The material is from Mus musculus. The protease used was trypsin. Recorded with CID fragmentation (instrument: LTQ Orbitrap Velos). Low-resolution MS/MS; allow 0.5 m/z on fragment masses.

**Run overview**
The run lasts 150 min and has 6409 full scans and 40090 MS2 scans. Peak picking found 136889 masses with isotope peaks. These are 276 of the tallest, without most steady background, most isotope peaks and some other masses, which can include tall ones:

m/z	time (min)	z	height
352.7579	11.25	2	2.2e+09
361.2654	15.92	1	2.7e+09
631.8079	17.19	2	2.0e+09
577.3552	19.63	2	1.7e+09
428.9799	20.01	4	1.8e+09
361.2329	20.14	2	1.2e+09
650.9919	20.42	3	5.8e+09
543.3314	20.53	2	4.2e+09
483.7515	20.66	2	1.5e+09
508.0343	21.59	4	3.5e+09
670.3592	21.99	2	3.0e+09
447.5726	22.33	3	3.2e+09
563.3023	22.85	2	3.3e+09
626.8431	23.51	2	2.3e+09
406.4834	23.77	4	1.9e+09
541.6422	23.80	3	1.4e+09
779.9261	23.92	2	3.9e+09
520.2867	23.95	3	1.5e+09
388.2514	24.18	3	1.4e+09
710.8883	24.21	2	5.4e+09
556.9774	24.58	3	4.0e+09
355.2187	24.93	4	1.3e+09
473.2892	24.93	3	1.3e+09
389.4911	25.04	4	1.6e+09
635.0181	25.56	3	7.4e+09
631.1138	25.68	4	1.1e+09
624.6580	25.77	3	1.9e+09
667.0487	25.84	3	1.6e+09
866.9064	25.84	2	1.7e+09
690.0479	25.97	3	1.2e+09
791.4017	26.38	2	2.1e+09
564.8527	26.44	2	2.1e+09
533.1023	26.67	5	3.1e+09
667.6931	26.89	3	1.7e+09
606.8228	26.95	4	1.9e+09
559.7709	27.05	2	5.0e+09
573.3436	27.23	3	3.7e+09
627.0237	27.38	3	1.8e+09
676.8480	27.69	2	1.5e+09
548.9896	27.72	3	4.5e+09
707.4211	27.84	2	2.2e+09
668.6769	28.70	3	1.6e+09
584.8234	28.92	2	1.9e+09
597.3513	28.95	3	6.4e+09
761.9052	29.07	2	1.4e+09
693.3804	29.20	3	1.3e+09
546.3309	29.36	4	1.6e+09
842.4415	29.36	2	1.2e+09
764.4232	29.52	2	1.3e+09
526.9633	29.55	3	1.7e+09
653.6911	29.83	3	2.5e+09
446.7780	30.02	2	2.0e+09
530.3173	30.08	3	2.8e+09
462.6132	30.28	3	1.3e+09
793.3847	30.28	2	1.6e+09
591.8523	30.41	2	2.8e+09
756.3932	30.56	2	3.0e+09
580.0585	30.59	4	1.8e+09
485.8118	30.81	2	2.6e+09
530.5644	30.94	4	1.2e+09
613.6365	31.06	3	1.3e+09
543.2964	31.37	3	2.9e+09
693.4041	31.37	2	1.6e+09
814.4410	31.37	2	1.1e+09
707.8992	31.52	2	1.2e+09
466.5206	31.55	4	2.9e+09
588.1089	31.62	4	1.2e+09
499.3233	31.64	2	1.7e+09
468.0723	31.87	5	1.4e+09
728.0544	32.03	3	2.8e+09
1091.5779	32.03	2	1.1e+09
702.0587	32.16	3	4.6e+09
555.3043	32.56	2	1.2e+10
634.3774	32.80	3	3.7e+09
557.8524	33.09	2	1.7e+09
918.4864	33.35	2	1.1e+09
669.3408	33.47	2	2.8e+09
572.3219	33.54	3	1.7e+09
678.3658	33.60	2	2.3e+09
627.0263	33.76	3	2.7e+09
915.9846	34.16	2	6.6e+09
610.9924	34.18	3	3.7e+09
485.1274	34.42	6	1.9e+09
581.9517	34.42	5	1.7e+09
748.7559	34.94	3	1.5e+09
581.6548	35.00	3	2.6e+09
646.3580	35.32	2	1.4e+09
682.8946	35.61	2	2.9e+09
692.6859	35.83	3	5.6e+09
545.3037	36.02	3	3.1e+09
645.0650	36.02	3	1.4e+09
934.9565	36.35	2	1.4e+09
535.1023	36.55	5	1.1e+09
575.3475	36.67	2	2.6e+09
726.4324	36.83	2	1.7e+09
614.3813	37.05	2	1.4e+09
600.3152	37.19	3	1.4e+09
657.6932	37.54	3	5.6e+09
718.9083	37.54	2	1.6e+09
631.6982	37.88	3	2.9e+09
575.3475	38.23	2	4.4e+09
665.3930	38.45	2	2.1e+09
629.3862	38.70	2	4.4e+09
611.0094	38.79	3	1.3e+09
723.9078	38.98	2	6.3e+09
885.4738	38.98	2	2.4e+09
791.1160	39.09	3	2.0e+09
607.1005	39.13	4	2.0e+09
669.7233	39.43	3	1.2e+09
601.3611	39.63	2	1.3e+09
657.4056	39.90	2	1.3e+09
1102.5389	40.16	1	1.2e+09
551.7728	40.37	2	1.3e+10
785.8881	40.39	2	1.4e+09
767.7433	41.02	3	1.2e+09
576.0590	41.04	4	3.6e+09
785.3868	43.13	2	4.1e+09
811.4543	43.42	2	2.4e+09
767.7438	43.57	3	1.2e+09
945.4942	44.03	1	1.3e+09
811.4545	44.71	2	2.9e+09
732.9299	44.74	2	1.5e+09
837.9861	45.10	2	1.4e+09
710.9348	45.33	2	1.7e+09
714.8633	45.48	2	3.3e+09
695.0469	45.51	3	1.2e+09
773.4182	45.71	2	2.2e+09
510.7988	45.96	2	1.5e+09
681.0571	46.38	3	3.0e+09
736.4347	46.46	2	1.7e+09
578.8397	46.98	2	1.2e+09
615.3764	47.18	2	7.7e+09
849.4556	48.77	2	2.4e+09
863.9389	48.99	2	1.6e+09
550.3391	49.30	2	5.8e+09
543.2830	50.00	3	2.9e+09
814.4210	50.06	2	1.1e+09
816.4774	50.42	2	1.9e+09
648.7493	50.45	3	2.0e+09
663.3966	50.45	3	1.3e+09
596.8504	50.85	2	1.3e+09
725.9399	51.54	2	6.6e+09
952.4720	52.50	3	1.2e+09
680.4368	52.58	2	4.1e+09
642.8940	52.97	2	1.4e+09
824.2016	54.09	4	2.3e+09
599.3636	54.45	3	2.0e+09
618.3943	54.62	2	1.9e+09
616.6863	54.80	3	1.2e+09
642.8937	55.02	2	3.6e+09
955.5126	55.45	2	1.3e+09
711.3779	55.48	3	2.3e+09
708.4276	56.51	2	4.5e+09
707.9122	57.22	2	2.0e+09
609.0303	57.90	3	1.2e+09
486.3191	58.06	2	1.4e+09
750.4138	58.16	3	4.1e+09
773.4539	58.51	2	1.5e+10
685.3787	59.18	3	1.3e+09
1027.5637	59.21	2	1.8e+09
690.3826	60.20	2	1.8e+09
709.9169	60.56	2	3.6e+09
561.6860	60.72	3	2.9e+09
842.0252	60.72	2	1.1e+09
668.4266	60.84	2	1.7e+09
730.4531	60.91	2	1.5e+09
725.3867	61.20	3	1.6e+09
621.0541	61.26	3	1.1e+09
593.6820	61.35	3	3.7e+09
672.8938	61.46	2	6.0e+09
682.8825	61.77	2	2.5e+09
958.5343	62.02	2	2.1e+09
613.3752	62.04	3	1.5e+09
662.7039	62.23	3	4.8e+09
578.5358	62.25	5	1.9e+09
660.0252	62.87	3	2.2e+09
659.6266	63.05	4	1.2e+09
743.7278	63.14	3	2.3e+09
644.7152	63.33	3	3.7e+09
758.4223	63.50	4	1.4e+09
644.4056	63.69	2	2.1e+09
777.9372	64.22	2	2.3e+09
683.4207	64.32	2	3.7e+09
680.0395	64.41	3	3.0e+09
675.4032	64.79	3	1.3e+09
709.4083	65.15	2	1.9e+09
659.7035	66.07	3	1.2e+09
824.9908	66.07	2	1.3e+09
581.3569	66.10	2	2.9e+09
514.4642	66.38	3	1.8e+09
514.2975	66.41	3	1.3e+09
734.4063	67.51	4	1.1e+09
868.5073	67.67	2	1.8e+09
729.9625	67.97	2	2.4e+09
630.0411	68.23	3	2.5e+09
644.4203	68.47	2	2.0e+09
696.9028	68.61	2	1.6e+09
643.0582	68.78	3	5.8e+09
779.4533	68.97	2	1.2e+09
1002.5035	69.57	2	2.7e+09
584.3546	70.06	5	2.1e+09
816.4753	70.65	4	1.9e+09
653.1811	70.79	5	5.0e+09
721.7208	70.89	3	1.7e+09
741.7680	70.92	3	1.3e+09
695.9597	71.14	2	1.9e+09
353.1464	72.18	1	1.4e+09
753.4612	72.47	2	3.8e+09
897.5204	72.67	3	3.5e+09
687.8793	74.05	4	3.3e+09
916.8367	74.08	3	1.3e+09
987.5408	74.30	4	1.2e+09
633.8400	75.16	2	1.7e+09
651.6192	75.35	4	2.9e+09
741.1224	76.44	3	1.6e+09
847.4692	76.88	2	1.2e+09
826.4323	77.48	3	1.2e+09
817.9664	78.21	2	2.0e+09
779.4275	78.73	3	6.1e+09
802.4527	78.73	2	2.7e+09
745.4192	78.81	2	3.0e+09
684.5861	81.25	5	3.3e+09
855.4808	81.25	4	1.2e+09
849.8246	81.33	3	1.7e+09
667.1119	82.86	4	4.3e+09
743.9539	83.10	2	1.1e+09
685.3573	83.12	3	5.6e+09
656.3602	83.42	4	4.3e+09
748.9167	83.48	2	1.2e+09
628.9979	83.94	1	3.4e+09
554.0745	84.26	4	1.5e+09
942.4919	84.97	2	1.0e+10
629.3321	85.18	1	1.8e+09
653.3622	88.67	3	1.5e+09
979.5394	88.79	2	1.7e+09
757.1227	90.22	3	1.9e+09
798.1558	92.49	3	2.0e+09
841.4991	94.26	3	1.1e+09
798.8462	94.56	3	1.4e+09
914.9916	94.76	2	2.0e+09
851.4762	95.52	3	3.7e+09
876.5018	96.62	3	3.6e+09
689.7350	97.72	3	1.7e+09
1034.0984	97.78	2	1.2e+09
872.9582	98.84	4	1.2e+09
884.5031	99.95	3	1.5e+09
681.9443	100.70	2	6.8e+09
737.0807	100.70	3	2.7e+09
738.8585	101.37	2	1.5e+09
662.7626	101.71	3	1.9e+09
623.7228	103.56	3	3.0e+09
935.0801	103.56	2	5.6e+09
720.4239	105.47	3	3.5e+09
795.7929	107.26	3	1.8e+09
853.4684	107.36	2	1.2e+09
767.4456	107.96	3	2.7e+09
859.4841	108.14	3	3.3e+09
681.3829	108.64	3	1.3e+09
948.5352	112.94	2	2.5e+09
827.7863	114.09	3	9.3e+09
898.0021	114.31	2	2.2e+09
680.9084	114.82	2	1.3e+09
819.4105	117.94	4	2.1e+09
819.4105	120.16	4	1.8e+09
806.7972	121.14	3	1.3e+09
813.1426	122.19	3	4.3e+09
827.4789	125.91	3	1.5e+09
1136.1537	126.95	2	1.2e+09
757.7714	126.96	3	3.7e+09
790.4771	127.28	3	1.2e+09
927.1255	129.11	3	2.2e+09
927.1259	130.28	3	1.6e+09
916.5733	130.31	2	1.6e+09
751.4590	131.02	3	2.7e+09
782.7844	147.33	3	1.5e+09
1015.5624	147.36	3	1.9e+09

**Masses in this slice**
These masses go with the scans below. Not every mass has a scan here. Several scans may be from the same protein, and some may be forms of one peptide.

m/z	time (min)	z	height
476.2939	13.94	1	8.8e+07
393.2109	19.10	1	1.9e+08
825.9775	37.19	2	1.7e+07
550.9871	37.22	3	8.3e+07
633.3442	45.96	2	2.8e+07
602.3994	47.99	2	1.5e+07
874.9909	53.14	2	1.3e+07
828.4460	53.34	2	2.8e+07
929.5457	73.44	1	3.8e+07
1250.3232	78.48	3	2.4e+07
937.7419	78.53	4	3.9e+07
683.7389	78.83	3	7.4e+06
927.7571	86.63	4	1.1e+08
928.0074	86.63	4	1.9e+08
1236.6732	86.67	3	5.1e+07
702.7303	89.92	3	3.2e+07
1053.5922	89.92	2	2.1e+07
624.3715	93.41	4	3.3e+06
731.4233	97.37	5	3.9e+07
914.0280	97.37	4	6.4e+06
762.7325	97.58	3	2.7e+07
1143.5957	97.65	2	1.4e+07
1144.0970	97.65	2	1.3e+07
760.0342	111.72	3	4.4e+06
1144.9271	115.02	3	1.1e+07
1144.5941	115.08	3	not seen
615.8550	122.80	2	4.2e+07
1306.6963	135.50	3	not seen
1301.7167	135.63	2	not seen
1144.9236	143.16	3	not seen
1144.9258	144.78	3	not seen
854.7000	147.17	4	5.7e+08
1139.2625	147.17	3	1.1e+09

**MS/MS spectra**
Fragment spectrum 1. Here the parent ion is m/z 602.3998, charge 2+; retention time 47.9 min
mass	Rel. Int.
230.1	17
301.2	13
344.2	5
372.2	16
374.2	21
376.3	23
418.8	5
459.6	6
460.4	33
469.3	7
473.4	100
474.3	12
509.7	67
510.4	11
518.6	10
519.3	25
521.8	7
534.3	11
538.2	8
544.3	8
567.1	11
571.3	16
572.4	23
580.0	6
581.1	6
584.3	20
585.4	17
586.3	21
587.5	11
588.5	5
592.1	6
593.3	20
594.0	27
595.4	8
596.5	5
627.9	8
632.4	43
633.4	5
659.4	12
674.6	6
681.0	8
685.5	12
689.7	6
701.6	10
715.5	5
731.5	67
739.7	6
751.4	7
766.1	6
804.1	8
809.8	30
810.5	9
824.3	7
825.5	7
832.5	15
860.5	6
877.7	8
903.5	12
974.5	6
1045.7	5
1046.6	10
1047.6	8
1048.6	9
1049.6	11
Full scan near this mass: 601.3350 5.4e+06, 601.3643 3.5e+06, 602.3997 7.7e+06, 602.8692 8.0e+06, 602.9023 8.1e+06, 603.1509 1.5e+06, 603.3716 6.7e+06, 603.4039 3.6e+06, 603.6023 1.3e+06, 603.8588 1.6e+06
Call: [+229.1629]-AAFLVPK[+229.1629] [99%]
From: a variant or close relative of Rab3 GTPase-activating protein non-catalytic subunit (Rab3gap2, Q8BMG7)
Identified fragments:
  376.3 y1+ +K[+229.1629]
  473.4 y2+ +P
  572.4 y3+ +V
  685.5 y4+ +L
  832.5 y5+ +F
  903.5 y6+ +A
  301.2 b1+ +[+229.1629]-A
  372.2 b2+ +A
  519.3 b3+ +F
  632.4 b4+ +L
  731.5 b5+ +V
  810.5 b6-H2O+
  344.2 a2+
  593.3 p-H2O++
  474.3 y2+ 13C
  633.4 b4+ 13C

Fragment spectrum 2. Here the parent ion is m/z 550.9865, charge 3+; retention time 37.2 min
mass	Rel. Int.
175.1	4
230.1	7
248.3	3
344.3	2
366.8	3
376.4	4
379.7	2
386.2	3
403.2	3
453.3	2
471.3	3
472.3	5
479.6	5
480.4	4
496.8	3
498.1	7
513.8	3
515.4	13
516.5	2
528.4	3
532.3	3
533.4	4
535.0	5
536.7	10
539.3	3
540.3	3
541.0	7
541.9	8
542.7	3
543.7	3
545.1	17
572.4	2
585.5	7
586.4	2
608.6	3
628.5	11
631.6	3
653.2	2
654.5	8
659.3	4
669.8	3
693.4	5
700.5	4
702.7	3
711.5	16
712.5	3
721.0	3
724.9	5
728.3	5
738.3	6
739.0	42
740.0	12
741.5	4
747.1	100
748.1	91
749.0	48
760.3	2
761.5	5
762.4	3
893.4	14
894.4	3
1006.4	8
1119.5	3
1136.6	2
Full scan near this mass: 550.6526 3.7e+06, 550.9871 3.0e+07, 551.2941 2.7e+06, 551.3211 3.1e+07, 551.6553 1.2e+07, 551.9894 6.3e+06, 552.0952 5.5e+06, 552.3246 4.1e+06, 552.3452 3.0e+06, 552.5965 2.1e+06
Call: [+229.1629]-NC[+125.0477]SSFLIK[+229.1629]R [99%]
From: Large ribosomal subunit protein eL28 (Rpl28, P41105)
Identified fragments:
  175.1 y1+ +R
  532.3 y2+ +K[+229.1629]
  453.3 y5++ +FLI
  496.8 y6++ +S
  540.3 y7++ +S
  654.5 y8++ +C[+125.0477]
  344.3 b1+ +[+229.1629]-N
  572.4 b2+ +C[+125.0477]
  659.3 b3+ +S
  893.4 b5+ +SF
  1006.4 b6+ +L
  1119.5 b7+ +I
  739.0 b8++ +K[+229.1629]
  515.4 y2-NH3+
  628.5 y3-NH3+
  728.3 b4-H2O+
  545.1 p-H2O+++
  516.5 y2-NH3+ 13C
  894.4 b5+ 13C

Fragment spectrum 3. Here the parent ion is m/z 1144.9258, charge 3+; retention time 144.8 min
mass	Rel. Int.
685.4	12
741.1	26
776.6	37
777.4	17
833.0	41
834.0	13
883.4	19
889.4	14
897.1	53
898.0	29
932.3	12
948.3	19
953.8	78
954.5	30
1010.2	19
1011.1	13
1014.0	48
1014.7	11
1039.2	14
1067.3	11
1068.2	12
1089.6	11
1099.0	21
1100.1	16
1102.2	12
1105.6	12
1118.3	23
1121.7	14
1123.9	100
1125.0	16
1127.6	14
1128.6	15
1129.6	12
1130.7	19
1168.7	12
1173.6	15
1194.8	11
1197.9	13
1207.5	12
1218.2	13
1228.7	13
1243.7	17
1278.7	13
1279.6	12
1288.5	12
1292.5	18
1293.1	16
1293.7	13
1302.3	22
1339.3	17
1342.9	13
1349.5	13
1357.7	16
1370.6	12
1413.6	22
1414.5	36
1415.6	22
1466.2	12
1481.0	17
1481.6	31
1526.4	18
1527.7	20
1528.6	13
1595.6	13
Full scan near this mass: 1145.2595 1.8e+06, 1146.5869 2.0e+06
Call: [+229.1629]-LAASEAATAISHQAIQILGGMGYVTEM[+15.9949]PAER via the M+1 peak [65%]
From: Short-chain specific acyl-CoA dehydrogenase, mitochondrial (Acads, Q07417), if the peptide is right
Identified fragments:
  948.3 y8+
  1413.6 y13+
  1526.4 y14+ +L
  1128.6 b10+
  776.6 b14++
  833.0 b15++ +I
  897.1 b16++ +Q
  953.8 b17++ +I
  1010.2 b18++ +L
  1067.3 b20++ +GG
  1342.9 b25++
  1123.9 b21-H2O++ or b21-NH3++
  1129.6 b10+ 13C

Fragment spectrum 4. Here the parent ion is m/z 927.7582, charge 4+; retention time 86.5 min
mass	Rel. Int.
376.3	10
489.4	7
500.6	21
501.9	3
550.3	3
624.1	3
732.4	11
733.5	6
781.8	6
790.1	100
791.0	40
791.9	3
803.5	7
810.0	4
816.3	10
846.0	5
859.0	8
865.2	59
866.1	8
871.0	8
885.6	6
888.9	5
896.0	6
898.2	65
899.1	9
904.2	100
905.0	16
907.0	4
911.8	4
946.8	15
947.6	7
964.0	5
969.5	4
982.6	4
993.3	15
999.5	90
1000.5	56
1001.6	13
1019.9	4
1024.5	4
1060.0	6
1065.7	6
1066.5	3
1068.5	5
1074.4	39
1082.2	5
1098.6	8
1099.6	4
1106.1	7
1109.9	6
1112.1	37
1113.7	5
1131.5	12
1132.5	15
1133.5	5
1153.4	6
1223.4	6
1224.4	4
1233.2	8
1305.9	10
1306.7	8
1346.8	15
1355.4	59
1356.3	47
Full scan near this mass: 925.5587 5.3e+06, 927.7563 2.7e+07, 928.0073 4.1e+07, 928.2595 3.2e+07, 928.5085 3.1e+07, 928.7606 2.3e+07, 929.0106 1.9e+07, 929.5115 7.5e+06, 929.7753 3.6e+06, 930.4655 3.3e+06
Call: [+229.1629]-AWEGNYLASK[+229.1629]PDTPQTSGTFVPVANELK[+229.1629] [99%]
From: Unconventional myosin-Id (Myo1d, Q5SYD0)
Identified fragments:
  376.3 y1+ +K[+229.1629]
  489.4 y2+ +L
  732.4 y4+ +NE
  803.5 y5+ +A
  999.5 y7+ +PV
  500.6 y7++
  1098.6 y8+ +V
  1346.8 y10+ +TF
  1065.7 y18++
  790.1 b10++
  896.0 b12++ +PD
  946.8 b13++ +T
  1305.9 b20++
  1355.4 b21++ +V
  885.6 y6-NH3+
  982.6 y7-NH3+
  733.5 y4+ 13C
  1000.5 y7+ 13C
  1099.6 y8+ 13C

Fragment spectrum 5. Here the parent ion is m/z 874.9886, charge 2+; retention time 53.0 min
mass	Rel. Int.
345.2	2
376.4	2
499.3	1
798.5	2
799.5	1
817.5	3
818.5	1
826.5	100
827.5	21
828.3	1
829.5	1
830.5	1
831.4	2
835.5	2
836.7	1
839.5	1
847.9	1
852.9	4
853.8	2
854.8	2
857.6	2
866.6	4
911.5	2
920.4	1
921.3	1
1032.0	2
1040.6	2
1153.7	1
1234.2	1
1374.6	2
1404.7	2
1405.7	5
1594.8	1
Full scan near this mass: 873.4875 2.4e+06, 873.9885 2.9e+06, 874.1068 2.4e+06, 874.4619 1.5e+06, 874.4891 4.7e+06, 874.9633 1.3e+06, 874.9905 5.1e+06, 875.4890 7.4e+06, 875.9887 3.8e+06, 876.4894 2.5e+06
Call: unknown

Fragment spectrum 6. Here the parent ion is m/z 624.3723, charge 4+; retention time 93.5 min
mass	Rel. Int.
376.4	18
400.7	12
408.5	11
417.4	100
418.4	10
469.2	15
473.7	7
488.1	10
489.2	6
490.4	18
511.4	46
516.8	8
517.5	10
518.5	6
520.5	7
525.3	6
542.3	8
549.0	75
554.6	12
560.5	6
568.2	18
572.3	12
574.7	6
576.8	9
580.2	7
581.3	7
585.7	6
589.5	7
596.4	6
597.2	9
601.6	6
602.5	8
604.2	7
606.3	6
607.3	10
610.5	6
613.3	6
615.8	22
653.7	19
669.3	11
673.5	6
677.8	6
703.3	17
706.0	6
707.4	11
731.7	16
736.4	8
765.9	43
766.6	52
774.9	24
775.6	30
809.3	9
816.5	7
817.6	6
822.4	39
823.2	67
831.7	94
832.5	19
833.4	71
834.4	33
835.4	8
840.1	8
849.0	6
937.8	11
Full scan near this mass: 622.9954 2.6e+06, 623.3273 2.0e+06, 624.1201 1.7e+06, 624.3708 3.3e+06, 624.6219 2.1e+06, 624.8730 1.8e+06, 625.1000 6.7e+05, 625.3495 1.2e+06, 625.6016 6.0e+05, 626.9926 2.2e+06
Call: [+229.1629]-K[+229.1629]LYESLLVGSLPDMNK[+229.1629] [99%]
From: Glycogen [starch] synthase, muscle (Gys1, Q9Z1E4)
Identified fragments:
  376.4 y1+ +K[+229.1629]
  490.4 y2+ +N
  736.4 y4+ +DM
  833.4 y5+ +P
  417.4 y5++
  517.5 y7++ +SL
  597.2 b6++
  653.7 b7++ +L
  703.3 b8++ +V
  731.7 b9++ +G
  774.9 b10++ +S
  831.7 b11++ +L
  937.8 b13++ +PD
  834.4 y5+ 13C

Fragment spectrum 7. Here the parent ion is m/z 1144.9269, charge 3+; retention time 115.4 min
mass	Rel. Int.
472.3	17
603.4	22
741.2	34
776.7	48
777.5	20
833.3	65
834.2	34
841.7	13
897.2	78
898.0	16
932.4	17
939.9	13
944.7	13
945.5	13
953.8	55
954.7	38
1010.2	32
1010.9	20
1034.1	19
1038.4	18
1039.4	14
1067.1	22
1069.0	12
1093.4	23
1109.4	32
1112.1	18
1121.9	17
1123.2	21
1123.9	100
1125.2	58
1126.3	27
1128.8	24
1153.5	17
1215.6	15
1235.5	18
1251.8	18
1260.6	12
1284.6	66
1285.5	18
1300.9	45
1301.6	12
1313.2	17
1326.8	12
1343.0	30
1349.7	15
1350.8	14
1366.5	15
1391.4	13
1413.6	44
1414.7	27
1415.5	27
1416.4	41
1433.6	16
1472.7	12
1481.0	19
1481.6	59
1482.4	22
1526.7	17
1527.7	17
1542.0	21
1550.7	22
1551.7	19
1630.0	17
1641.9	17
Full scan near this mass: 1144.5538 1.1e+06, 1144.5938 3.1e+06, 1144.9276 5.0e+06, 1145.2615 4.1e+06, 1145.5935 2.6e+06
Call: [+229.1629]-LAASEAATAISHQAIQILGGM[+15.9949]GYVTEMPAER via the M+1 peak [50%]; alternatively [+229.1629]-LAASEAATAISHQ[+0.9840]AIQILGGM[+15.9949]GYVTEMPAER [25%]; alternatively [+229.1629]-LAASEAATAISHQAIQ[+0.9840]ILGGM[+15.9949]GYVTEMPAER [10%]
From: Short-chain specific acyl-CoA dehydrogenase, mitochondrial (Acads, Q07417)
Identified fragments for the first candidate:
  472.3 y4+
  603.4 y5+ +M
  833.3 y7+ +TE
  932.4 y8+ +V
  1413.6 y13+
  1526.7 y14+ +L
  1109.4 y20++
  1366.5 y26++
  1128.8 b10+
  1215.6 b11+ +S
  741.2 b13++ +HQ
  776.7 b14++ +A
  897.2 b16++ +IQ
  953.8 b17++ +I
  1010.2 b18++ +L
  1038.4 b19++ +G
  1067.1 b20++ +G
  1415.5 b26++
  944.7 b17-H2O++ or b8+
  1481.0 b27++ or b13+
  834.2 y7+ 13C
  1414.7 y13+ 13C
  1527.7 y14+ 13C

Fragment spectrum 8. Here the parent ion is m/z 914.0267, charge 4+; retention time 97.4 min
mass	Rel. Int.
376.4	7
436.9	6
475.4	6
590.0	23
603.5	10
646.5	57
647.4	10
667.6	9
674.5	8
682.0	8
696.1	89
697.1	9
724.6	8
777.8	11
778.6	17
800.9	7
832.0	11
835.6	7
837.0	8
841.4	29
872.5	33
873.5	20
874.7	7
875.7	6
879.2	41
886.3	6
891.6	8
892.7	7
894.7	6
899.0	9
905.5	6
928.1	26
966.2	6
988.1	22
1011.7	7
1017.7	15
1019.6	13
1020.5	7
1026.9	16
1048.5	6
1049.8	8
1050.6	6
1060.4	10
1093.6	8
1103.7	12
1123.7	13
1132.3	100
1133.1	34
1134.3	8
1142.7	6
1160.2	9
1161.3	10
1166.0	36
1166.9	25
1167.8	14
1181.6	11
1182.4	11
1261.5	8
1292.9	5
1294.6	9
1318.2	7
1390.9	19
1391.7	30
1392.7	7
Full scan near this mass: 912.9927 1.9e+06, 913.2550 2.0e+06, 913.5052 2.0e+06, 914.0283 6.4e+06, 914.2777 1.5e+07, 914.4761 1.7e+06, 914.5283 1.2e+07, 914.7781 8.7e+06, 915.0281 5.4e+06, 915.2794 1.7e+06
Call: [+229.1629]-DFAEK[+229.1629]ELVPIAAQLDREHLFPTAQVK[+229.1629] [99%]
From: Short-chain specific acyl-CoA dehydrogenase, mitochondrial (Acads, Q07417)
Identified fragments:
  376.4 y1+ +K[+229.1629]
  475.4 y2+ +V
  603.5 y3+ +Q
  674.5 y4+ +A
  872.5 y6+ +PT
  436.9 y6++
  1019.6 y7+ +F
  1026.9 y16++
  1132.3 y18++ +PI
  1181.6 y19++ +V
  1103.7 y25+++
  590.0 b6++
  646.5 b7++ +L
  1390.9 b8+ +V
  696.1 b8++
  800.9 b10++ +PI
  837.0 b11++ +A
  1261.5 b18++
  841.4 b18+++
  879.2 b19+++ +L
  1391.7 b20++ +F
  1017.7 b23+++ +PTA
  1060.4 b24+++ +Q
  1093.6 b25+++ +V
  988.1 y22+++ or b22-H2O+++
  1049.8 b5+ or b15++
  873.5 y6+ 13C
  1020.5 y7+ 13C

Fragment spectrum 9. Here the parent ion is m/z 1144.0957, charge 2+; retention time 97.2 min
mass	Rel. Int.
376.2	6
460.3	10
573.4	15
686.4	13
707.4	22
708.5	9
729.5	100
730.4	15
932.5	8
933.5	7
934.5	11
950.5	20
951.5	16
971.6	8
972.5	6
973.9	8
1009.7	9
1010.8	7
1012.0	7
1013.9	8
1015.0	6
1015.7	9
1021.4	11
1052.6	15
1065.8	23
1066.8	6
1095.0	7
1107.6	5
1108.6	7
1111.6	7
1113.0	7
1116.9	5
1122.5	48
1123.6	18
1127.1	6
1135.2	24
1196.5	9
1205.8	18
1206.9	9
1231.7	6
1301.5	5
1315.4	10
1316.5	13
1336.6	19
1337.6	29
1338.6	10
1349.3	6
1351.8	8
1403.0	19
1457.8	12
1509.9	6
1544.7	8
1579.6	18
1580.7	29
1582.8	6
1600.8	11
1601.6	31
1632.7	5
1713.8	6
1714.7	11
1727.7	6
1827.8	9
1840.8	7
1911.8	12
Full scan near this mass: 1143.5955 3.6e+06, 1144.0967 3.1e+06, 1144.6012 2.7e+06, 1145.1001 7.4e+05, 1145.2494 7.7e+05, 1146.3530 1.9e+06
Call: [+229.1629]-TELLGC[+125.0477]YSDQDFLAK[+229.1629] via the M+1 peak [65%]; alternatively [+229.1629]-TELLGC[+125.0477]YSDQ[+0.9840]DFLAK[+229.1629] [30%]
From: Mitoguardin 2 (Miga2, Q8BK03)
Identified fragments for the first candidate:
  376.2 y1+ +K[+229.1629]
  707.4 y4+ +FLA
  950.5 y6+ +QD
  1065.8 y7+ +D
  1315.4 y9+ +YS
  1600.8 y11+ +GC[+125.0477]
  1713.8 y12+ +L
  460.3 b2+ +[+229.1629]-TE
  573.4 b3+ +L
  686.4 b4+ +L
  971.6 b6+ +GC[+125.0477]
  1336.6 b9+ +YSD
  1579.6 b11+ +QD
  932.5 y6-H2O+
  1582.8 y11-H2O+
  708.5 y4+ 13C
  972.5 b6+ 13C
  1066.8 y7+ 13C

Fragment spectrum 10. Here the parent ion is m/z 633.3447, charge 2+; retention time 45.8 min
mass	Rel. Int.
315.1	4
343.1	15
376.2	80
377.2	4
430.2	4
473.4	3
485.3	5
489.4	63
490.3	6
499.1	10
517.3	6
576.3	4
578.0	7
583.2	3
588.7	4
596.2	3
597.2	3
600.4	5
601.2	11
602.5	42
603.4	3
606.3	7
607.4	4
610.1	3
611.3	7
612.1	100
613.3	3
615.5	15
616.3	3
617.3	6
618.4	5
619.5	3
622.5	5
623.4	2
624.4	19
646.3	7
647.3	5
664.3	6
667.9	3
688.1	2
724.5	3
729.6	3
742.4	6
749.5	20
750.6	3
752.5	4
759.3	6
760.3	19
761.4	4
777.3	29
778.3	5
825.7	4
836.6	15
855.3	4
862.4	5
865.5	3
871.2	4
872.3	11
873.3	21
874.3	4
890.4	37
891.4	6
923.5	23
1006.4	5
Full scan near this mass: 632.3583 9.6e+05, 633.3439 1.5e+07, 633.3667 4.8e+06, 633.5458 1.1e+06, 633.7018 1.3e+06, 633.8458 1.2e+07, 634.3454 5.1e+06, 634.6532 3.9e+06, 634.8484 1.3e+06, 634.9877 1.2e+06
Call: NC[+125.0477]SSFLIK[+229.1629] [99%]
From: Large ribosomal subunit protein eL28 (Rpl28, P41105)
Identified fragments:
  376.2 y1+ +K[+229.1629]
  489.4 y2+ +I
  602.5 y3+ +L
  749.5 y4+ +F
  836.6 y5+ +S
  923.5 y6+ +S
  343.1 b2+ +NC[+125.0477]
  430.2 b3+ +S
  517.3 b4+ +S
  664.3 b5+ +F
  777.3 b6+ +L
  890.4 b7+ +I
  499.1 b4-H2O+
  646.3 b5-H2O+
  759.3 b6-H2O+
  760.3 b6-NH3+
  872.3 b7-H2O+
  873.3 b7-NH3+
  315.1 a2+
  862.4 a7+
  624.4 p-H2O++
  377.2 y1+ 13C
  490.3 y2+ 13C
  603.4 y3+ 13C
  750.6 y4+ 13C
  761.4 b6-NH3+ 13C
  778.3 b6+ 13C
  874.3 b7-NH3+ 13C
  891.4 b7+ 13C

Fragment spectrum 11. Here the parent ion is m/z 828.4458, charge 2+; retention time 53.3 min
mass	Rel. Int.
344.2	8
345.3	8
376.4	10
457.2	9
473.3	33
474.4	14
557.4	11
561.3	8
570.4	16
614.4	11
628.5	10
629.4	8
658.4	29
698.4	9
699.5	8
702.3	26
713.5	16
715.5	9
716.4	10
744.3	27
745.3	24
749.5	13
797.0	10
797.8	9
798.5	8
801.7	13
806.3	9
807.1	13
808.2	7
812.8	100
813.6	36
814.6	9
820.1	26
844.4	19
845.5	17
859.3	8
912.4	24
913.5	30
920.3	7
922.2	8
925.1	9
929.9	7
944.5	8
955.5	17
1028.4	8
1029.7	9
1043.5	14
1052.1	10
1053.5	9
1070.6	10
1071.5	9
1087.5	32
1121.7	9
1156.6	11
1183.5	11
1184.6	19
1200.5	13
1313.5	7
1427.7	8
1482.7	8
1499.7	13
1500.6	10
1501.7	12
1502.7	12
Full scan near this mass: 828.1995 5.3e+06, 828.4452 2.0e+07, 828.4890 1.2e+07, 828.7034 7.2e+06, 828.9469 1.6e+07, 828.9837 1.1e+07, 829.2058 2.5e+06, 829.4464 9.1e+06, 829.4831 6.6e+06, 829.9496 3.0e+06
Call: [+229.1629]-NLLQVDQNC[+125.0477]VR [90%]
From: UV radiation resistance-associated protein (Uvrag, Q8K245)
Identified fragments:
  744.3 y5+
  859.3 y6+ +D
  344.2 b1+ +[+229.1629]-N
  457.2 b2+ +L
  570.4 b3+ +L
  698.4 b4+ +Q
  912.4 b6+ +VD

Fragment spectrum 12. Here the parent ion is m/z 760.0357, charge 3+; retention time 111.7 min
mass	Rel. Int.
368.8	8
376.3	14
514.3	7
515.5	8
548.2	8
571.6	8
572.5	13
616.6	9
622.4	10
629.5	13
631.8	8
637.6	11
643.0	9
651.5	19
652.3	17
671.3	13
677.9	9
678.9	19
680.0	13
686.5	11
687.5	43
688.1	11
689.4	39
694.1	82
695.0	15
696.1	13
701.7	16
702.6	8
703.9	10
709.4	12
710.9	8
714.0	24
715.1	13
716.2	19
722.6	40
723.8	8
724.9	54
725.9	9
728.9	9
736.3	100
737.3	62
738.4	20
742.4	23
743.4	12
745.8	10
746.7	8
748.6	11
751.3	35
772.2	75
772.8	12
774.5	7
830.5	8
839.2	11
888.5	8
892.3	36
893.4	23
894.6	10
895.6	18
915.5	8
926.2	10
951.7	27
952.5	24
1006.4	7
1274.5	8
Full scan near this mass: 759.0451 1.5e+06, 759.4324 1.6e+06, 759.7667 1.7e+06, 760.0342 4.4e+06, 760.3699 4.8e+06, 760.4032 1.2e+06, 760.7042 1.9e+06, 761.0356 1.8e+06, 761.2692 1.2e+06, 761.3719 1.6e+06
Call: [+229.1629]-GELWDTC[+125.0477]NIGVPWYDR [90%]
From: Glycogen [starch] synthase, muscle (Gys1, Q9Z1E4)
Identified fragments:
  736.3 y5+
  368.8 y5++
  892.3 y7+ +GV
  724.9 y11++
  830.5 b5+
  637.6 b8++ +TC[+125.0477]N
  694.1 b9++ +I
  722.6 b10++ +G
  772.2 b11++ +V
  622.4 y4-NH3+
  737.3 y5+ 13C
  893.4 y7+ 13C

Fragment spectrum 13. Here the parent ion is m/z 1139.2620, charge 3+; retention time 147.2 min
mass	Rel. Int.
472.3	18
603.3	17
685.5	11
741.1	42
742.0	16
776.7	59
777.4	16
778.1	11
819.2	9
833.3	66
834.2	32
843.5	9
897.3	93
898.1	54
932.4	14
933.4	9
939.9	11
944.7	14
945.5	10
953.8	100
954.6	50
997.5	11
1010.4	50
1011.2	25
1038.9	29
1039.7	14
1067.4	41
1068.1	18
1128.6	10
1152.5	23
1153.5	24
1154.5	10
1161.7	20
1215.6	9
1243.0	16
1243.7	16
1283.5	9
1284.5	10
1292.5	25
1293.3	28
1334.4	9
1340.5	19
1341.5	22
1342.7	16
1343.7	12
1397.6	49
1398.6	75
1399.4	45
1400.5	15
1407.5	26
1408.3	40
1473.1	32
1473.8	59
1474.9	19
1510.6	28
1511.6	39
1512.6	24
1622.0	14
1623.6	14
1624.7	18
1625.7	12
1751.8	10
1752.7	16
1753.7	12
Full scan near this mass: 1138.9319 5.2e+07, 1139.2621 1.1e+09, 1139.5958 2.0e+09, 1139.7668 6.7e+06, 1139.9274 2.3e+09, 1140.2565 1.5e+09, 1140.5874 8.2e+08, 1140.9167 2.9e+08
Call: [+229.1629]-LAASEAATAISHQAIQILGGMGYVTEMPAER [99%]
From: Short-chain specific acyl-CoA dehydrogenase, mitochondrial (Acads, Q07417)
Identified fragments:
  472.3 y4+
  603.3 y5+ +M
  833.3 y7+ +TE
  932.4 y8+ +V
  1152.5 y10+ +GY
  1283.5 y11+ +M
  1340.5 y12+ +G
  1397.6 y13+ +G
  1510.6 y14+ +L
  1623.6 y15+ +I
  1751.8 y16+ +Q
  843.5 b7+
  1128.6 b10+ +TAI
  1215.6 b11+ +S
  741.1 b13++ +HQ
  776.7 b14++ +A
  897.3 b16++ +IQ
  953.8 b17++ +I
  1010.4 b18++ +L
  1038.9 b19++ +G
  1067.4 b20++ +G
  1243.0 b23++ +MGY
  1292.5 b24++ +V
  1407.5 b26++ +TE
  1473.1 b27++ +M
  997.5 b9-H2O+
  944.7 b8+ or b17-H2O++
  834.2 y7+ 13C
  933.4 y8+ 13C

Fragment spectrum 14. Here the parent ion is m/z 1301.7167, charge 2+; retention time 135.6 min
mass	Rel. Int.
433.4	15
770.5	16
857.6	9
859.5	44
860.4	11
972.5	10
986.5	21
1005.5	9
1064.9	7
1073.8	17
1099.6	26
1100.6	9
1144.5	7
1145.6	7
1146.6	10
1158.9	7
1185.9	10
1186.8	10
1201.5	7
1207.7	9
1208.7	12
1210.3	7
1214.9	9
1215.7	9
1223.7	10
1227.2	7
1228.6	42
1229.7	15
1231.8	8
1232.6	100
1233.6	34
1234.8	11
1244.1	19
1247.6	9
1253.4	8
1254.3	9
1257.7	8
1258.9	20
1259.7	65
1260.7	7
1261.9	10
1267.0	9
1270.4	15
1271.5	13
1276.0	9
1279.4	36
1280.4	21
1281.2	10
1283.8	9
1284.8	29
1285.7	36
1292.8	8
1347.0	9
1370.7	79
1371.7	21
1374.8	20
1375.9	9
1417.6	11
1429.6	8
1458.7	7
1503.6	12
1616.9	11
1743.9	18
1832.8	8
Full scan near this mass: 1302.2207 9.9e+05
Call: [+229.1629]-WQLLSELEAAPYLPQEEK[+229.1629] [90%]
From: General transcription factor 3C polypeptide 2 (Gtf3c2, Q8BL74)
Identified fragments:
  859.5 y5+
  972.5 y6+ +L
  1232.6 y8+ +PY
  1374.8 y10+ +AA
  1503.6 y11+ +E
  1616.9 y12+ +L
  770.5 b4+
  857.6 b5+ +S
  986.5 b6+ +E
  1099.6 b7+ +L
  1228.6 b8+ +E
  1370.7 b10+ +AA
  1743.9 b13+ +PYL
  1285.7 y9-H2O+
  1292.8 p-H2O++
  860.4 y5+ 13C
  1100.6 b7+ 13C
  1229.7 b8+ 13C
  1233.6 y8+ 13C
  1371.7 b10+ 13C
  1375.9 y10+ 13C

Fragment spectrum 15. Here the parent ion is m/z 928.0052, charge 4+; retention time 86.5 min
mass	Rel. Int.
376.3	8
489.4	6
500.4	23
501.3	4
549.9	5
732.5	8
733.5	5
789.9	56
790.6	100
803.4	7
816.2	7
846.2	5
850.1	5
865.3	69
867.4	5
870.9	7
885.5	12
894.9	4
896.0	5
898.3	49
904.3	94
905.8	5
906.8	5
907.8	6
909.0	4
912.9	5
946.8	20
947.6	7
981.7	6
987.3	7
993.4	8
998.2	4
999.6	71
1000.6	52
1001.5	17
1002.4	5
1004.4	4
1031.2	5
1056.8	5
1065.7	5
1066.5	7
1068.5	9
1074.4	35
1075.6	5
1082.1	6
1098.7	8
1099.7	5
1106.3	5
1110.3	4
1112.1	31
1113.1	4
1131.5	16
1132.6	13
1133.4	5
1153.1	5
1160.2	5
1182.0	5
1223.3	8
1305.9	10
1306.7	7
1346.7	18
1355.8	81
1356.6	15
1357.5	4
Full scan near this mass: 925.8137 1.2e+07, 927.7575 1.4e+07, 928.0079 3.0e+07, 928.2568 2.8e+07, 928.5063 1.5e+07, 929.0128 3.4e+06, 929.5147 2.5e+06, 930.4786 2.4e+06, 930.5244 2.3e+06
Call: [+229.1629]-AWEGNYLASK[+229.1629]PDTPQTSGTFVPVANELK[+229.1629] via the M+1 peak [30%]; alternatively [+229.1629]-AWEGNYLASK[+229.1629]PDTPQ[+0.9840]TSGTFVPVANELK[+229.1629] [25%]; alternatively [+229.1629]-AWEGN[+0.9840]YLASK[+229.1629]PDTPQTSGTFVPVANELK[+229.1629] [20%]
From: Unconventional myosin-Id (Myo1d, Q5SYD0), if the peptide is right
Identified fragments for the first candidate:
  376.3 y1+ +K[+229.1629]
  489.4 y2+ +L
  732.5 y4+ +NE
  803.4 y5+ +A
  999.6 y7+ +PV
  500.4 y7++
  1098.7 y8+ +V
  549.9 y8++
  1346.7 y10+ +TF
  1065.7 y18++
  789.9 b10++
  896.0 b12++ +PD
  946.8 b13++ +T
  1153.1 b17++
  1305.9 b20++ +GTF
  885.5 y6-NH3+
  733.5 y4+ 13C
  1000.6 y7+ 13C
  1099.7 y8+ 13C

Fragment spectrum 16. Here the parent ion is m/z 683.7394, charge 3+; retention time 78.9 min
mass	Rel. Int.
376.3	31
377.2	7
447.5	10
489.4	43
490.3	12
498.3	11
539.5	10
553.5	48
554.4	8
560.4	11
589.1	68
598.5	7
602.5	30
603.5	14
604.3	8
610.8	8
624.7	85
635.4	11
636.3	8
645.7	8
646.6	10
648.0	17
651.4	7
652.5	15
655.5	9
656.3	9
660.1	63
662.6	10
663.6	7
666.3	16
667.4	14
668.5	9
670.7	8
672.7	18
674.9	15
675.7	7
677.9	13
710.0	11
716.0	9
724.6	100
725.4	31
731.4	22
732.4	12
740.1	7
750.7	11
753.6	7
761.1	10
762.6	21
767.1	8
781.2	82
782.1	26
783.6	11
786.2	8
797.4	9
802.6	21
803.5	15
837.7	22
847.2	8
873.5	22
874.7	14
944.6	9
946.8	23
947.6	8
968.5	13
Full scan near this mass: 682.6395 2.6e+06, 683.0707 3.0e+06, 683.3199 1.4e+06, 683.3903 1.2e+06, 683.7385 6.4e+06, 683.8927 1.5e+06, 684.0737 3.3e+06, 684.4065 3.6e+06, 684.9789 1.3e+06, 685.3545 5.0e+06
Call: [+229.1629]-ILVQGC[+125.0477]HAAAELIK[+229.1629] [99%]
From: Beta-2-syntrophin (Sntb2, Q61235)
Identified fragments:
  376.3 y1+ +K[+229.1629]
  489.4 y2+ +I
  602.5 y3+ +L
  731.4 y4+ +E
  802.6 y5+ +A
  873.5 y6+ +A
  944.6 y7+ +A
  797.4 y12++
  968.5 b6+
  553.5 b7++ +H
  589.1 b8++ +A
  624.7 b9++ +A
  660.1 b10++ +A
  724.6 b11++ +E
  781.2 b12++ +L
  837.7 b13++ +I
  655.5 y9++ or a4+
  677.9 p-H2O+++
  377.2 y1+ 13C
  490.3 y2+ 13C
  603.5 y3+ 13C
  732.4 y4+ 13C
  874.7 y6+ 13C

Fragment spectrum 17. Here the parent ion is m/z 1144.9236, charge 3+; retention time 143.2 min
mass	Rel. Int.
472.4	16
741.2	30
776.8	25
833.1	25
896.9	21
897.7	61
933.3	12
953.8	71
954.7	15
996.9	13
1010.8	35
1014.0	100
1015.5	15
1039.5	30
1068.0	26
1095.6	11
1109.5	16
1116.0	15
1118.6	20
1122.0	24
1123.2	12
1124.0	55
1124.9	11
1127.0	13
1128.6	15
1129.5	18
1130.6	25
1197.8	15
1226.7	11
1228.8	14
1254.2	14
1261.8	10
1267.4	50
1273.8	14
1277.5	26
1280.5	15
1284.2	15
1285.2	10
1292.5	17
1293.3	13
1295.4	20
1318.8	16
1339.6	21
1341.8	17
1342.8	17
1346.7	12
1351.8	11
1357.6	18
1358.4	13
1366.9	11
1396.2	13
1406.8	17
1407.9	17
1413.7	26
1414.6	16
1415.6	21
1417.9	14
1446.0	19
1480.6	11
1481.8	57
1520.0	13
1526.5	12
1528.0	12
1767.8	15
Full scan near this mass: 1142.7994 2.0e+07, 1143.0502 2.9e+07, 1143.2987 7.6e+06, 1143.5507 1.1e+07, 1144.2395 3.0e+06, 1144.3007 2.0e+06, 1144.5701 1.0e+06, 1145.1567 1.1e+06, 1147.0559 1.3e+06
Relative to scan 13, the neutral mass is about 16.98 Da heavier. Shared peaks include that scan's b10+, b16++, b17++, b18++ and y4+. Moved by the same mass, divided by the ion's charge: scan 13's b26++ to 1415.6.
Call: [+229.1629]-LAASEAATAISHQ[+0.9840]AIQILGGM[+15.9949]GYVTEMPAER [80%]; alternatively [+229.1629]-LAASEAATAISHQ[+0.9840]AIQILGGMGYVTEM[+15.9949]PAER [10%]
From: Short-chain specific acyl-CoA dehydrogenase, mitochondrial (Acads, Q07417)
Identified fragments for the first candidate:
  472.4 y4+
  1095.6 y9+
  1413.7 y13+
  1526.5 y14+ +L
  1767.8 y16+ +QI
  1109.5 y20++
  1366.9 y26++
  1015.5 b9+
  1128.6 b10+ +I
  1481.8 b13+ +SHQ[+0.9840]
  897.7 b16++ +AIQ
  953.8 b17++ +I
  1010.8 b18++ +L
  1039.5 b19++ +G
  1068.0 b20++ +G
  1415.6 b26++
  1339.6 y12-NH3+
  1406.8 b26-H2O++
  1414.6 y13+ 13C

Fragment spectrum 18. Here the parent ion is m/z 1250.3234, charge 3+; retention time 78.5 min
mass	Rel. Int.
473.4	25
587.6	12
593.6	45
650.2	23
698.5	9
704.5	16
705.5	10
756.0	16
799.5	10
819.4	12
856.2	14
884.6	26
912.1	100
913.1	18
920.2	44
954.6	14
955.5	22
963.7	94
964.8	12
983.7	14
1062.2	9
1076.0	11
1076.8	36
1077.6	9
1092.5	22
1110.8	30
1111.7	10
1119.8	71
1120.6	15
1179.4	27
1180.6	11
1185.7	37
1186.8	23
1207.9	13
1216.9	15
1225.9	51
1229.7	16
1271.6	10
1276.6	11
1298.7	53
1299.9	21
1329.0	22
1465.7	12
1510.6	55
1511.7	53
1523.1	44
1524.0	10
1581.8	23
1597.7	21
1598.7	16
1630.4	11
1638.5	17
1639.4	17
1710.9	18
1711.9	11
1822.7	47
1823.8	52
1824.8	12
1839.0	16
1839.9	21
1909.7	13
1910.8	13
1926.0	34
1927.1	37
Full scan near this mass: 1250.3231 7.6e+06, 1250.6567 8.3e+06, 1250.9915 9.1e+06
Call: [+229.1629]-K[+229.1629]PSLVSDLPWEGASPQSPSFSGSEDSGSPK[+229.1629] via the M+1 peak [98%]
From: Beta-2-syntrophin (Sntb2, Q61235)
Identified fragments:
  473.4 y2+ +PK[+229.1629]
  704.5 y5+ +SGS
  819.4 y6+ +D
  1092.5 y9+ +GSE
  1179.4 y10+ +S
  1510.6 y13+ +PSF
  756.0 y13++
  1597.7 y14+ +S
  799.5 y14++
  1822.7 y16+ +PQ
  912.1 y16++
  1909.7 y17+ +S
  955.5 y17++
  1225.9 y22++
  983.7 b5+
  1185.7 b7+ +SD
  593.6 b7++
  1298.7 b8+ +L
  650.2 b8++
  698.5 b9++ +P
  1581.8 b10+ +W
  1710.9 b11+ +E
  856.2 b11++
  1839.0 b13+ +GA
  920.2 b13++
  1926.0 b14+ +S
  963.7 b14++
  1076.0 b16++ +PQ
  1119.8 b17++ +S
  1329.0 b21++
  1465.7 b24++ +GSE
  1523.1 b25++ +D
  1638.5 b28++ +SGS
  1110.8 b17-H2O++
  884.6 b4+ or b12++
  705.5 y5+ 13C
  1180.6 y10+ 13C
  1186.8 b7+ 13C
  1299.9 b8+ 13C
  1511.7 y13+ 13C
  1598.7 y14+ 13C
  1711.9 b11+ 13C
  1823.8 y16+ 13C
  1839.9 b13+ 13C
  1910.8 y17+ 13C
  1927.1 b14+ 13C

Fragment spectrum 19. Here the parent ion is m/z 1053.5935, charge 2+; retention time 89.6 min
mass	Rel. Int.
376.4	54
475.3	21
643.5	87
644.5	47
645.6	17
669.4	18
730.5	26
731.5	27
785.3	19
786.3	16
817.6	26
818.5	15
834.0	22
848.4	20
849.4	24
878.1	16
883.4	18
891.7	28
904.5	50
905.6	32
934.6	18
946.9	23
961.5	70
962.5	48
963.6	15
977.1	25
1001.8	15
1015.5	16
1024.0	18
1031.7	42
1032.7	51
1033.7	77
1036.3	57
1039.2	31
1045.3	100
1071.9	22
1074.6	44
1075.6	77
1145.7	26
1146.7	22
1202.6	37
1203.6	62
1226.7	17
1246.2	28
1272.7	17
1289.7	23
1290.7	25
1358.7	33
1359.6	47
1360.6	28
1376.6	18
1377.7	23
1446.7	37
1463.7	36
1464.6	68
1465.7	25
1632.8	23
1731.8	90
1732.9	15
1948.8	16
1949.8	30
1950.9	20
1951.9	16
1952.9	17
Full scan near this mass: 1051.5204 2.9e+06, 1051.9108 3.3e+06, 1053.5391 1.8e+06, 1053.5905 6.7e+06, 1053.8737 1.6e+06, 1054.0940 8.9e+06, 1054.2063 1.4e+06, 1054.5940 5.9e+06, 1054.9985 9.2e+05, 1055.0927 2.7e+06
Call: [+229.1629]-C[+125.0477]IYNLLQSSSPAVK[+229.1629] [99%]
From: Coatomer subunit beta (Copb1, Q9JIF7)
Identified fragments:
  376.4 y1+ +K[+229.1629]
  475.3 y2+ +V
  643.5 y4+ +PA
  730.5 y5+ +S
  817.6 y6+ +S
  904.5 y7+ +S
  1032.7 y8+ +Q
  1145.7 y9+ +L
  848.4 b4+
  961.5 b5+ +L
  1074.6 b6+ +L
  1202.6 b7+ +Q
  1289.7 b8+ +S
  1376.6 b9+ +S
  1463.7 b10+ +S
  1015.5 y8-NH3+
  1272.7 b8-NH3+
  1358.7 b9-H2O+
  1359.6 b9-NH3+
  644.5 y4+ 13C
  818.5 y6+ 13C
  905.6 y7+ 13C
  962.5 b5+ 13C
  1146.7 y9+ 13C
  1360.6 b9-NH3+ 13C

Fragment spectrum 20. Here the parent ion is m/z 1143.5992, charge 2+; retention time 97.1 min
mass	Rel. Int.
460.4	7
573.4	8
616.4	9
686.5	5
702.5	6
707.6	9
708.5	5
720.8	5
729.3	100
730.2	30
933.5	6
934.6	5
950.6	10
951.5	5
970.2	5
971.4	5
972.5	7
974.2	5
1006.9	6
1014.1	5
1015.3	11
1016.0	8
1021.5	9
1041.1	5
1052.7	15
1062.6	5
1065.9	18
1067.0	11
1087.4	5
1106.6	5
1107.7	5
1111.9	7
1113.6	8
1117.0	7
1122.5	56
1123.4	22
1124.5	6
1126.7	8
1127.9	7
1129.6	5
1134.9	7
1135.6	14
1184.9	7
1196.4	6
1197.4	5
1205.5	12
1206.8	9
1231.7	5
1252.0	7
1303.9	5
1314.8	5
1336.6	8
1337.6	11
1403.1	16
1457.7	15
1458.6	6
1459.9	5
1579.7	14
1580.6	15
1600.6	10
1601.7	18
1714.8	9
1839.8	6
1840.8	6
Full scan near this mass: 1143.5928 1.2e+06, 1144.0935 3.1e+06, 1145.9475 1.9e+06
Call: [+229.1629]-TELLGC[+125.0477]YSDQDFLAK[+229.1629] [99%]
From: Mitoguardin 2 (Miga2, Q8BK03)
Identified fragments:
  707.6 y4+
  950.6 y6+ +QD
  1600.6 y11+
  460.4 b2+ +[+229.1629]-TE
  573.4 b3+ +L
  686.5 b4+ +L
  971.4 b6+ +GC[+125.0477]
  1336.6 b9+ +YSD
  1579.7 b11+ +QD
  1839.8 b13+ +FL
  933.5 y6-NH3+
  1106.6 a7+
  708.5 y4+ 13C
  951.5 y6+ 13C
  1580.6 b11+ 13C
  1840.8 b13+ 13C

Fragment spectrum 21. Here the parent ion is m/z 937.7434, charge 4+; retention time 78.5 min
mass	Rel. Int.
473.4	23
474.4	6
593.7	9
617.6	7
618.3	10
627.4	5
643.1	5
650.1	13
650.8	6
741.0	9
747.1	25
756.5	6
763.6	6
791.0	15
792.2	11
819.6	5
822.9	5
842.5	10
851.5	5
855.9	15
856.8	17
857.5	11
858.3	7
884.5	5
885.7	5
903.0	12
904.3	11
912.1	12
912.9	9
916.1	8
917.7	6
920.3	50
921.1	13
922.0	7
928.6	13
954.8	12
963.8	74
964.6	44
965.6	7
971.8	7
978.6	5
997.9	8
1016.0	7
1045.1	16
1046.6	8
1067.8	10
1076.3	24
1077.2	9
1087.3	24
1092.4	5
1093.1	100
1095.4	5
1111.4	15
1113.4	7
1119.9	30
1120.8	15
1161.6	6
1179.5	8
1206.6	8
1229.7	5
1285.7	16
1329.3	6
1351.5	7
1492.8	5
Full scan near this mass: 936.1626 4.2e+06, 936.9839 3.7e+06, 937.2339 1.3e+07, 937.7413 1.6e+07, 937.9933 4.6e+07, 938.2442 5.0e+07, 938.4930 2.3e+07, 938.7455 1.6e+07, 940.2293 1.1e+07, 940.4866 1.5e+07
Call: [+229.1629]-K[+229.1629]PSLVSDLPWEGASPQSPSFSGSEDSGSPK[+229.1629] [99%]
From: Beta-2-syntrophin (Sntb2, Q61235)
Identified fragments:
  473.4 y2+ +PK[+229.1629]
  617.6 y4+ +GS
  819.6 y6+ +DS
  1092.4 y9+ +GSE
  1179.5 y10+ +S
  912.1 y16++
  593.7 b7++
  650.1 b8++ +L
  855.9 b11++ +PWE
  920.3 b13++ +GA
  963.8 b14++ +S
  1076.3 b16++ +PQ
  1119.9 b17++ +S
  1161.6 y10-H2O+
  1492.8 y13-H2O+
  903.0 y16-H2O++
  474.4 y2+ 13C

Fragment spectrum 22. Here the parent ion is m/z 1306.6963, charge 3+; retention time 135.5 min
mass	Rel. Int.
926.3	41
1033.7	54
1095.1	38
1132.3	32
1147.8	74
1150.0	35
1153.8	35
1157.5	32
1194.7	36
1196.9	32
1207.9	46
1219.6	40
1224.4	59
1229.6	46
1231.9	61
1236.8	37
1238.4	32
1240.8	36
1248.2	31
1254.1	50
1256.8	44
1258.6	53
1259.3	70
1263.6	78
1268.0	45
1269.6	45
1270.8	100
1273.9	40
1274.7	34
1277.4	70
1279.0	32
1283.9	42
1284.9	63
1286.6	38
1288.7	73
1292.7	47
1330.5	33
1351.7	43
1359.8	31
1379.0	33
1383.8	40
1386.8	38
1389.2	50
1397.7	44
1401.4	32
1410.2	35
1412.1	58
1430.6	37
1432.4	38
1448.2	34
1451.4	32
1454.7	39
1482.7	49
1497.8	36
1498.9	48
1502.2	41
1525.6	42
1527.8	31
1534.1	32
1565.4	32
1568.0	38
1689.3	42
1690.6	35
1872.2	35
Call: not identified

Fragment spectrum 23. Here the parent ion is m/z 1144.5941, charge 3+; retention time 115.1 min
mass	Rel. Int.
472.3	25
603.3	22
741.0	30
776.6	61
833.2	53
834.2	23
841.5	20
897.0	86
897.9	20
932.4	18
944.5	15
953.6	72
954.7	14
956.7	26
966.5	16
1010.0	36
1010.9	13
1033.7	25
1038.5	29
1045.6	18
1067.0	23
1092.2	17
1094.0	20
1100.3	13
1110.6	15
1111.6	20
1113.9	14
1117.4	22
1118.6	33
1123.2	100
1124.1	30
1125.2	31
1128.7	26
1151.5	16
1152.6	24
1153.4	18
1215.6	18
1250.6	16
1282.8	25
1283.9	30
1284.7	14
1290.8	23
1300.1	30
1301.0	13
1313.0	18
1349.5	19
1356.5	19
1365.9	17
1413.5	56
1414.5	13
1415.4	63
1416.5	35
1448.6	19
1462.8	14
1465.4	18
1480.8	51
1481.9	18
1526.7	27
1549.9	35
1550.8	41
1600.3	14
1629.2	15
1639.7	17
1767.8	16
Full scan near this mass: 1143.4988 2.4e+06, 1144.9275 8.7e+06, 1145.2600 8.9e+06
Relative to scan 13, the neutral mass is about 16.00 Da heavier. Recurring here: that scan's b17++, b18++, b19++, b20++, y4+, y5+, y8+ and y10+. Shifted by that mass, divided by the ion's charge: that scan's b23++ to 1250.6, b24++ to 1300.1, b26++ to 1415.4, y12+ to 1356.5, y13+ to 1413.5.
Call: [+229.1629]-LAASEAATAISHQAIQILGGM[+15.9949]GYVTEMPAER [98%]
From: Short-chain specific acyl-CoA dehydrogenase, mitochondrial (Acads, Q07417)
Identified fragments:
  472.3 y4+
  603.3 y5+ +M
  932.4 y8+ +VTE
  1152.6 y10+ +GY
  1356.5 y12+ +GM[+15.9949]
  1413.5 y13+ +G
  1526.7 y14+ +L
  1639.7 y15+ +I
  1767.8 y16+ +Q
  944.5 b8+
  1128.7 b10+ +AI
  1215.6 b11+ +S
  741.0 b13++ +HQ
  776.6 b14++ +A
  833.2 b15++ +I
  897.0 b16++ +Q
  953.6 b17++ +I
  1010.0 b18++ +L
  1038.5 b19++ +G
  1067.0 b20++ +G
  1250.6 b23++ +M[+15.9949]GY
  1300.1 b24++ +V
  1415.4 b26++ +TE
  1629.2 b30++
  1110.6 b10-H2O+
  1462.8 b13-H2O+
  1480.8 b13+ or b27++
  1153.4 y10+ 13C
  1414.5 y13+ 13C

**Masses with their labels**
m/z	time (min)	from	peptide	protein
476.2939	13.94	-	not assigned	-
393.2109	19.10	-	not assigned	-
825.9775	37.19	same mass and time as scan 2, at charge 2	[+229.1629]-NC[+125.0477]SSFLIK[+229.1629]R	Rpl28
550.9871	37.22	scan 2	[+229.1629]-NC[+125.0477]SSFLIK[+229.1629]R	Rpl28
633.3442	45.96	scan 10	NC[+125.0477]SSFLIK[+229.1629]	Rpl28
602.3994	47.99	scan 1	[+229.1629]-AAFLVPK[+229.1629]	a variant or close relative of Rab3gap2
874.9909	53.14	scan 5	not assigned	-
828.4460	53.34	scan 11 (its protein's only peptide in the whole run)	[+229.1629]-NLLQVDQNC[+125.0477]VR	Uvrag (rests on one peptide)
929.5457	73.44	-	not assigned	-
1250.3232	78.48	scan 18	[+229.1629]-K[+229.1629]PSLVSDLPWEGASPQSPSFSGSEDSGSPK[+229.1629] via the M+1 peak	Sntb2
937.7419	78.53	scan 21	[+229.1629]-K[+229.1629]PSLVSDLPWEGASPQSPSFSGSEDSGSPK[+229.1629]	Sntb2
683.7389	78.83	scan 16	[+229.1629]-ILVQGC[+125.0477]HAAAELIK[+229.1629]	Sntb2
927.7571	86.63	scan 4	[+229.1629]-AWEGNYLASK[+229.1629]PDTPQTSGTFVPVANELK[+229.1629]	Myo1d
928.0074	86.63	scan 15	[+229.1629]-AWEGNYLASK[+229.1629]PDTPQTSGTFVPVANELK[+229.1629] via the M+1 peak (only a guess)	Myo1d, if the peptide is right
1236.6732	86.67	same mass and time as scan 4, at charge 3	[+229.1629]-AWEGNYLASK[+229.1629]PDTPQTSGTFVPVANELK[+229.1629]	Myo1d
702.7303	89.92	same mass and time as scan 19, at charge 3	[+229.1629]-C[+125.0477]IYNLLQSSSPAVK[+229.1629]	Copb1
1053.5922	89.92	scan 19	[+229.1629]-C[+125.0477]IYNLLQSSSPAVK[+229.1629]	Copb1
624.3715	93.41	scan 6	[+229.1629]-K[+229.1629]LYESLLVGSLPDMNK[+229.1629]	Gys1
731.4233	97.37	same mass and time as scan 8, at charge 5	[+229.1629]-DFAEK[+229.1629]ELVPIAAQLDREHLFPTAQVK[+229.1629]	Acads
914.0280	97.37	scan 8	[+229.1629]-DFAEK[+229.1629]ELVPIAAQLDREHLFPTAQVK[+229.1629]	Acads
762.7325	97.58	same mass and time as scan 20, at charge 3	[+229.1629]-TELLGC[+125.0477]YSDQDFLAK[+229.1629]	Miga2
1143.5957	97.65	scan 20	[+229.1629]-TELLGC[+125.0477]YSDQDFLAK[+229.1629]	Miga2
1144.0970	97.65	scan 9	[+229.1629]-TELLGC[+125.0477]YSDQDFLAK[+229.1629] via the M+1 peak (uncertain)	Miga2
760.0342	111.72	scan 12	[+229.1629]-GELWDTC[+125.0477]NIGVPWYDR	Gys1
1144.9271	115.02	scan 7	[+229.1629]-LAASEAATAISHQAIQILGGM[+15.9949]GYVTEMPAER via the M+1 peak (modification uncertain)	Acads
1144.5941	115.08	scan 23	[+229.1629]-LAASEAATAISHQAIQILGGM[+15.9949]GYVTEMPAER	Acads
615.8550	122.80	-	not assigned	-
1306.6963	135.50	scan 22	not assigned	-
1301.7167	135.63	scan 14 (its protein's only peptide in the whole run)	[+229.1629]-WQLLSELEAAPYLPQEEK[+229.1629]	Gtf3c2 (rests on one peptide)
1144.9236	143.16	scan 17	[+229.1629]-LAASEAATAISHQ[+0.9840]AIQILGGM[+15.9949]GYVTEMPAER (site uncertain)	Acads
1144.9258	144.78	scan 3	[+229.1629]-LAASEAATAISHQAIQILGGMGYVTEM[+15.9949]PAER via the M+1 peak (uncertain)	Acads, if the peptide is right
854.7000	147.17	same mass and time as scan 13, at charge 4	[+229.1629]-LAASEAATAISHQAIQILGGMGYVTEMPAER	Acads
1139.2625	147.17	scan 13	[+229.1629]-LAASEAATAISHQAIQILGGMGYVTEMPAER	Acads

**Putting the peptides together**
- Scans 2 and 10: 2 peptides of Large ribosomal subunit protein eL28 (Rpl28, P41105). These scans cover residues 12-20 of its 137 residues.
- Scans 6 and 12: 2 peptides of Glycogen [starch] synthase, muscle (Gys1, Q9Z1E4). These scans cover residues 131-146 and 403-418 of its 738 residues.
- Scans 7, 8, 13, 17 and 23: 2 peptides of Short-chain specific acyl-CoA dehydrogenase, mitochondrial (Acads, Q07417). These scans cover residues 47-72 and 350-380 of its 412 residues. Scan 3 may belong here too.
- Scans 16, 18 and 21: 2 peptides of Beta-2-syntrophin (Sntb2, Q61235). These scans cover residues 186-215 and 411-424 of its 520 residues.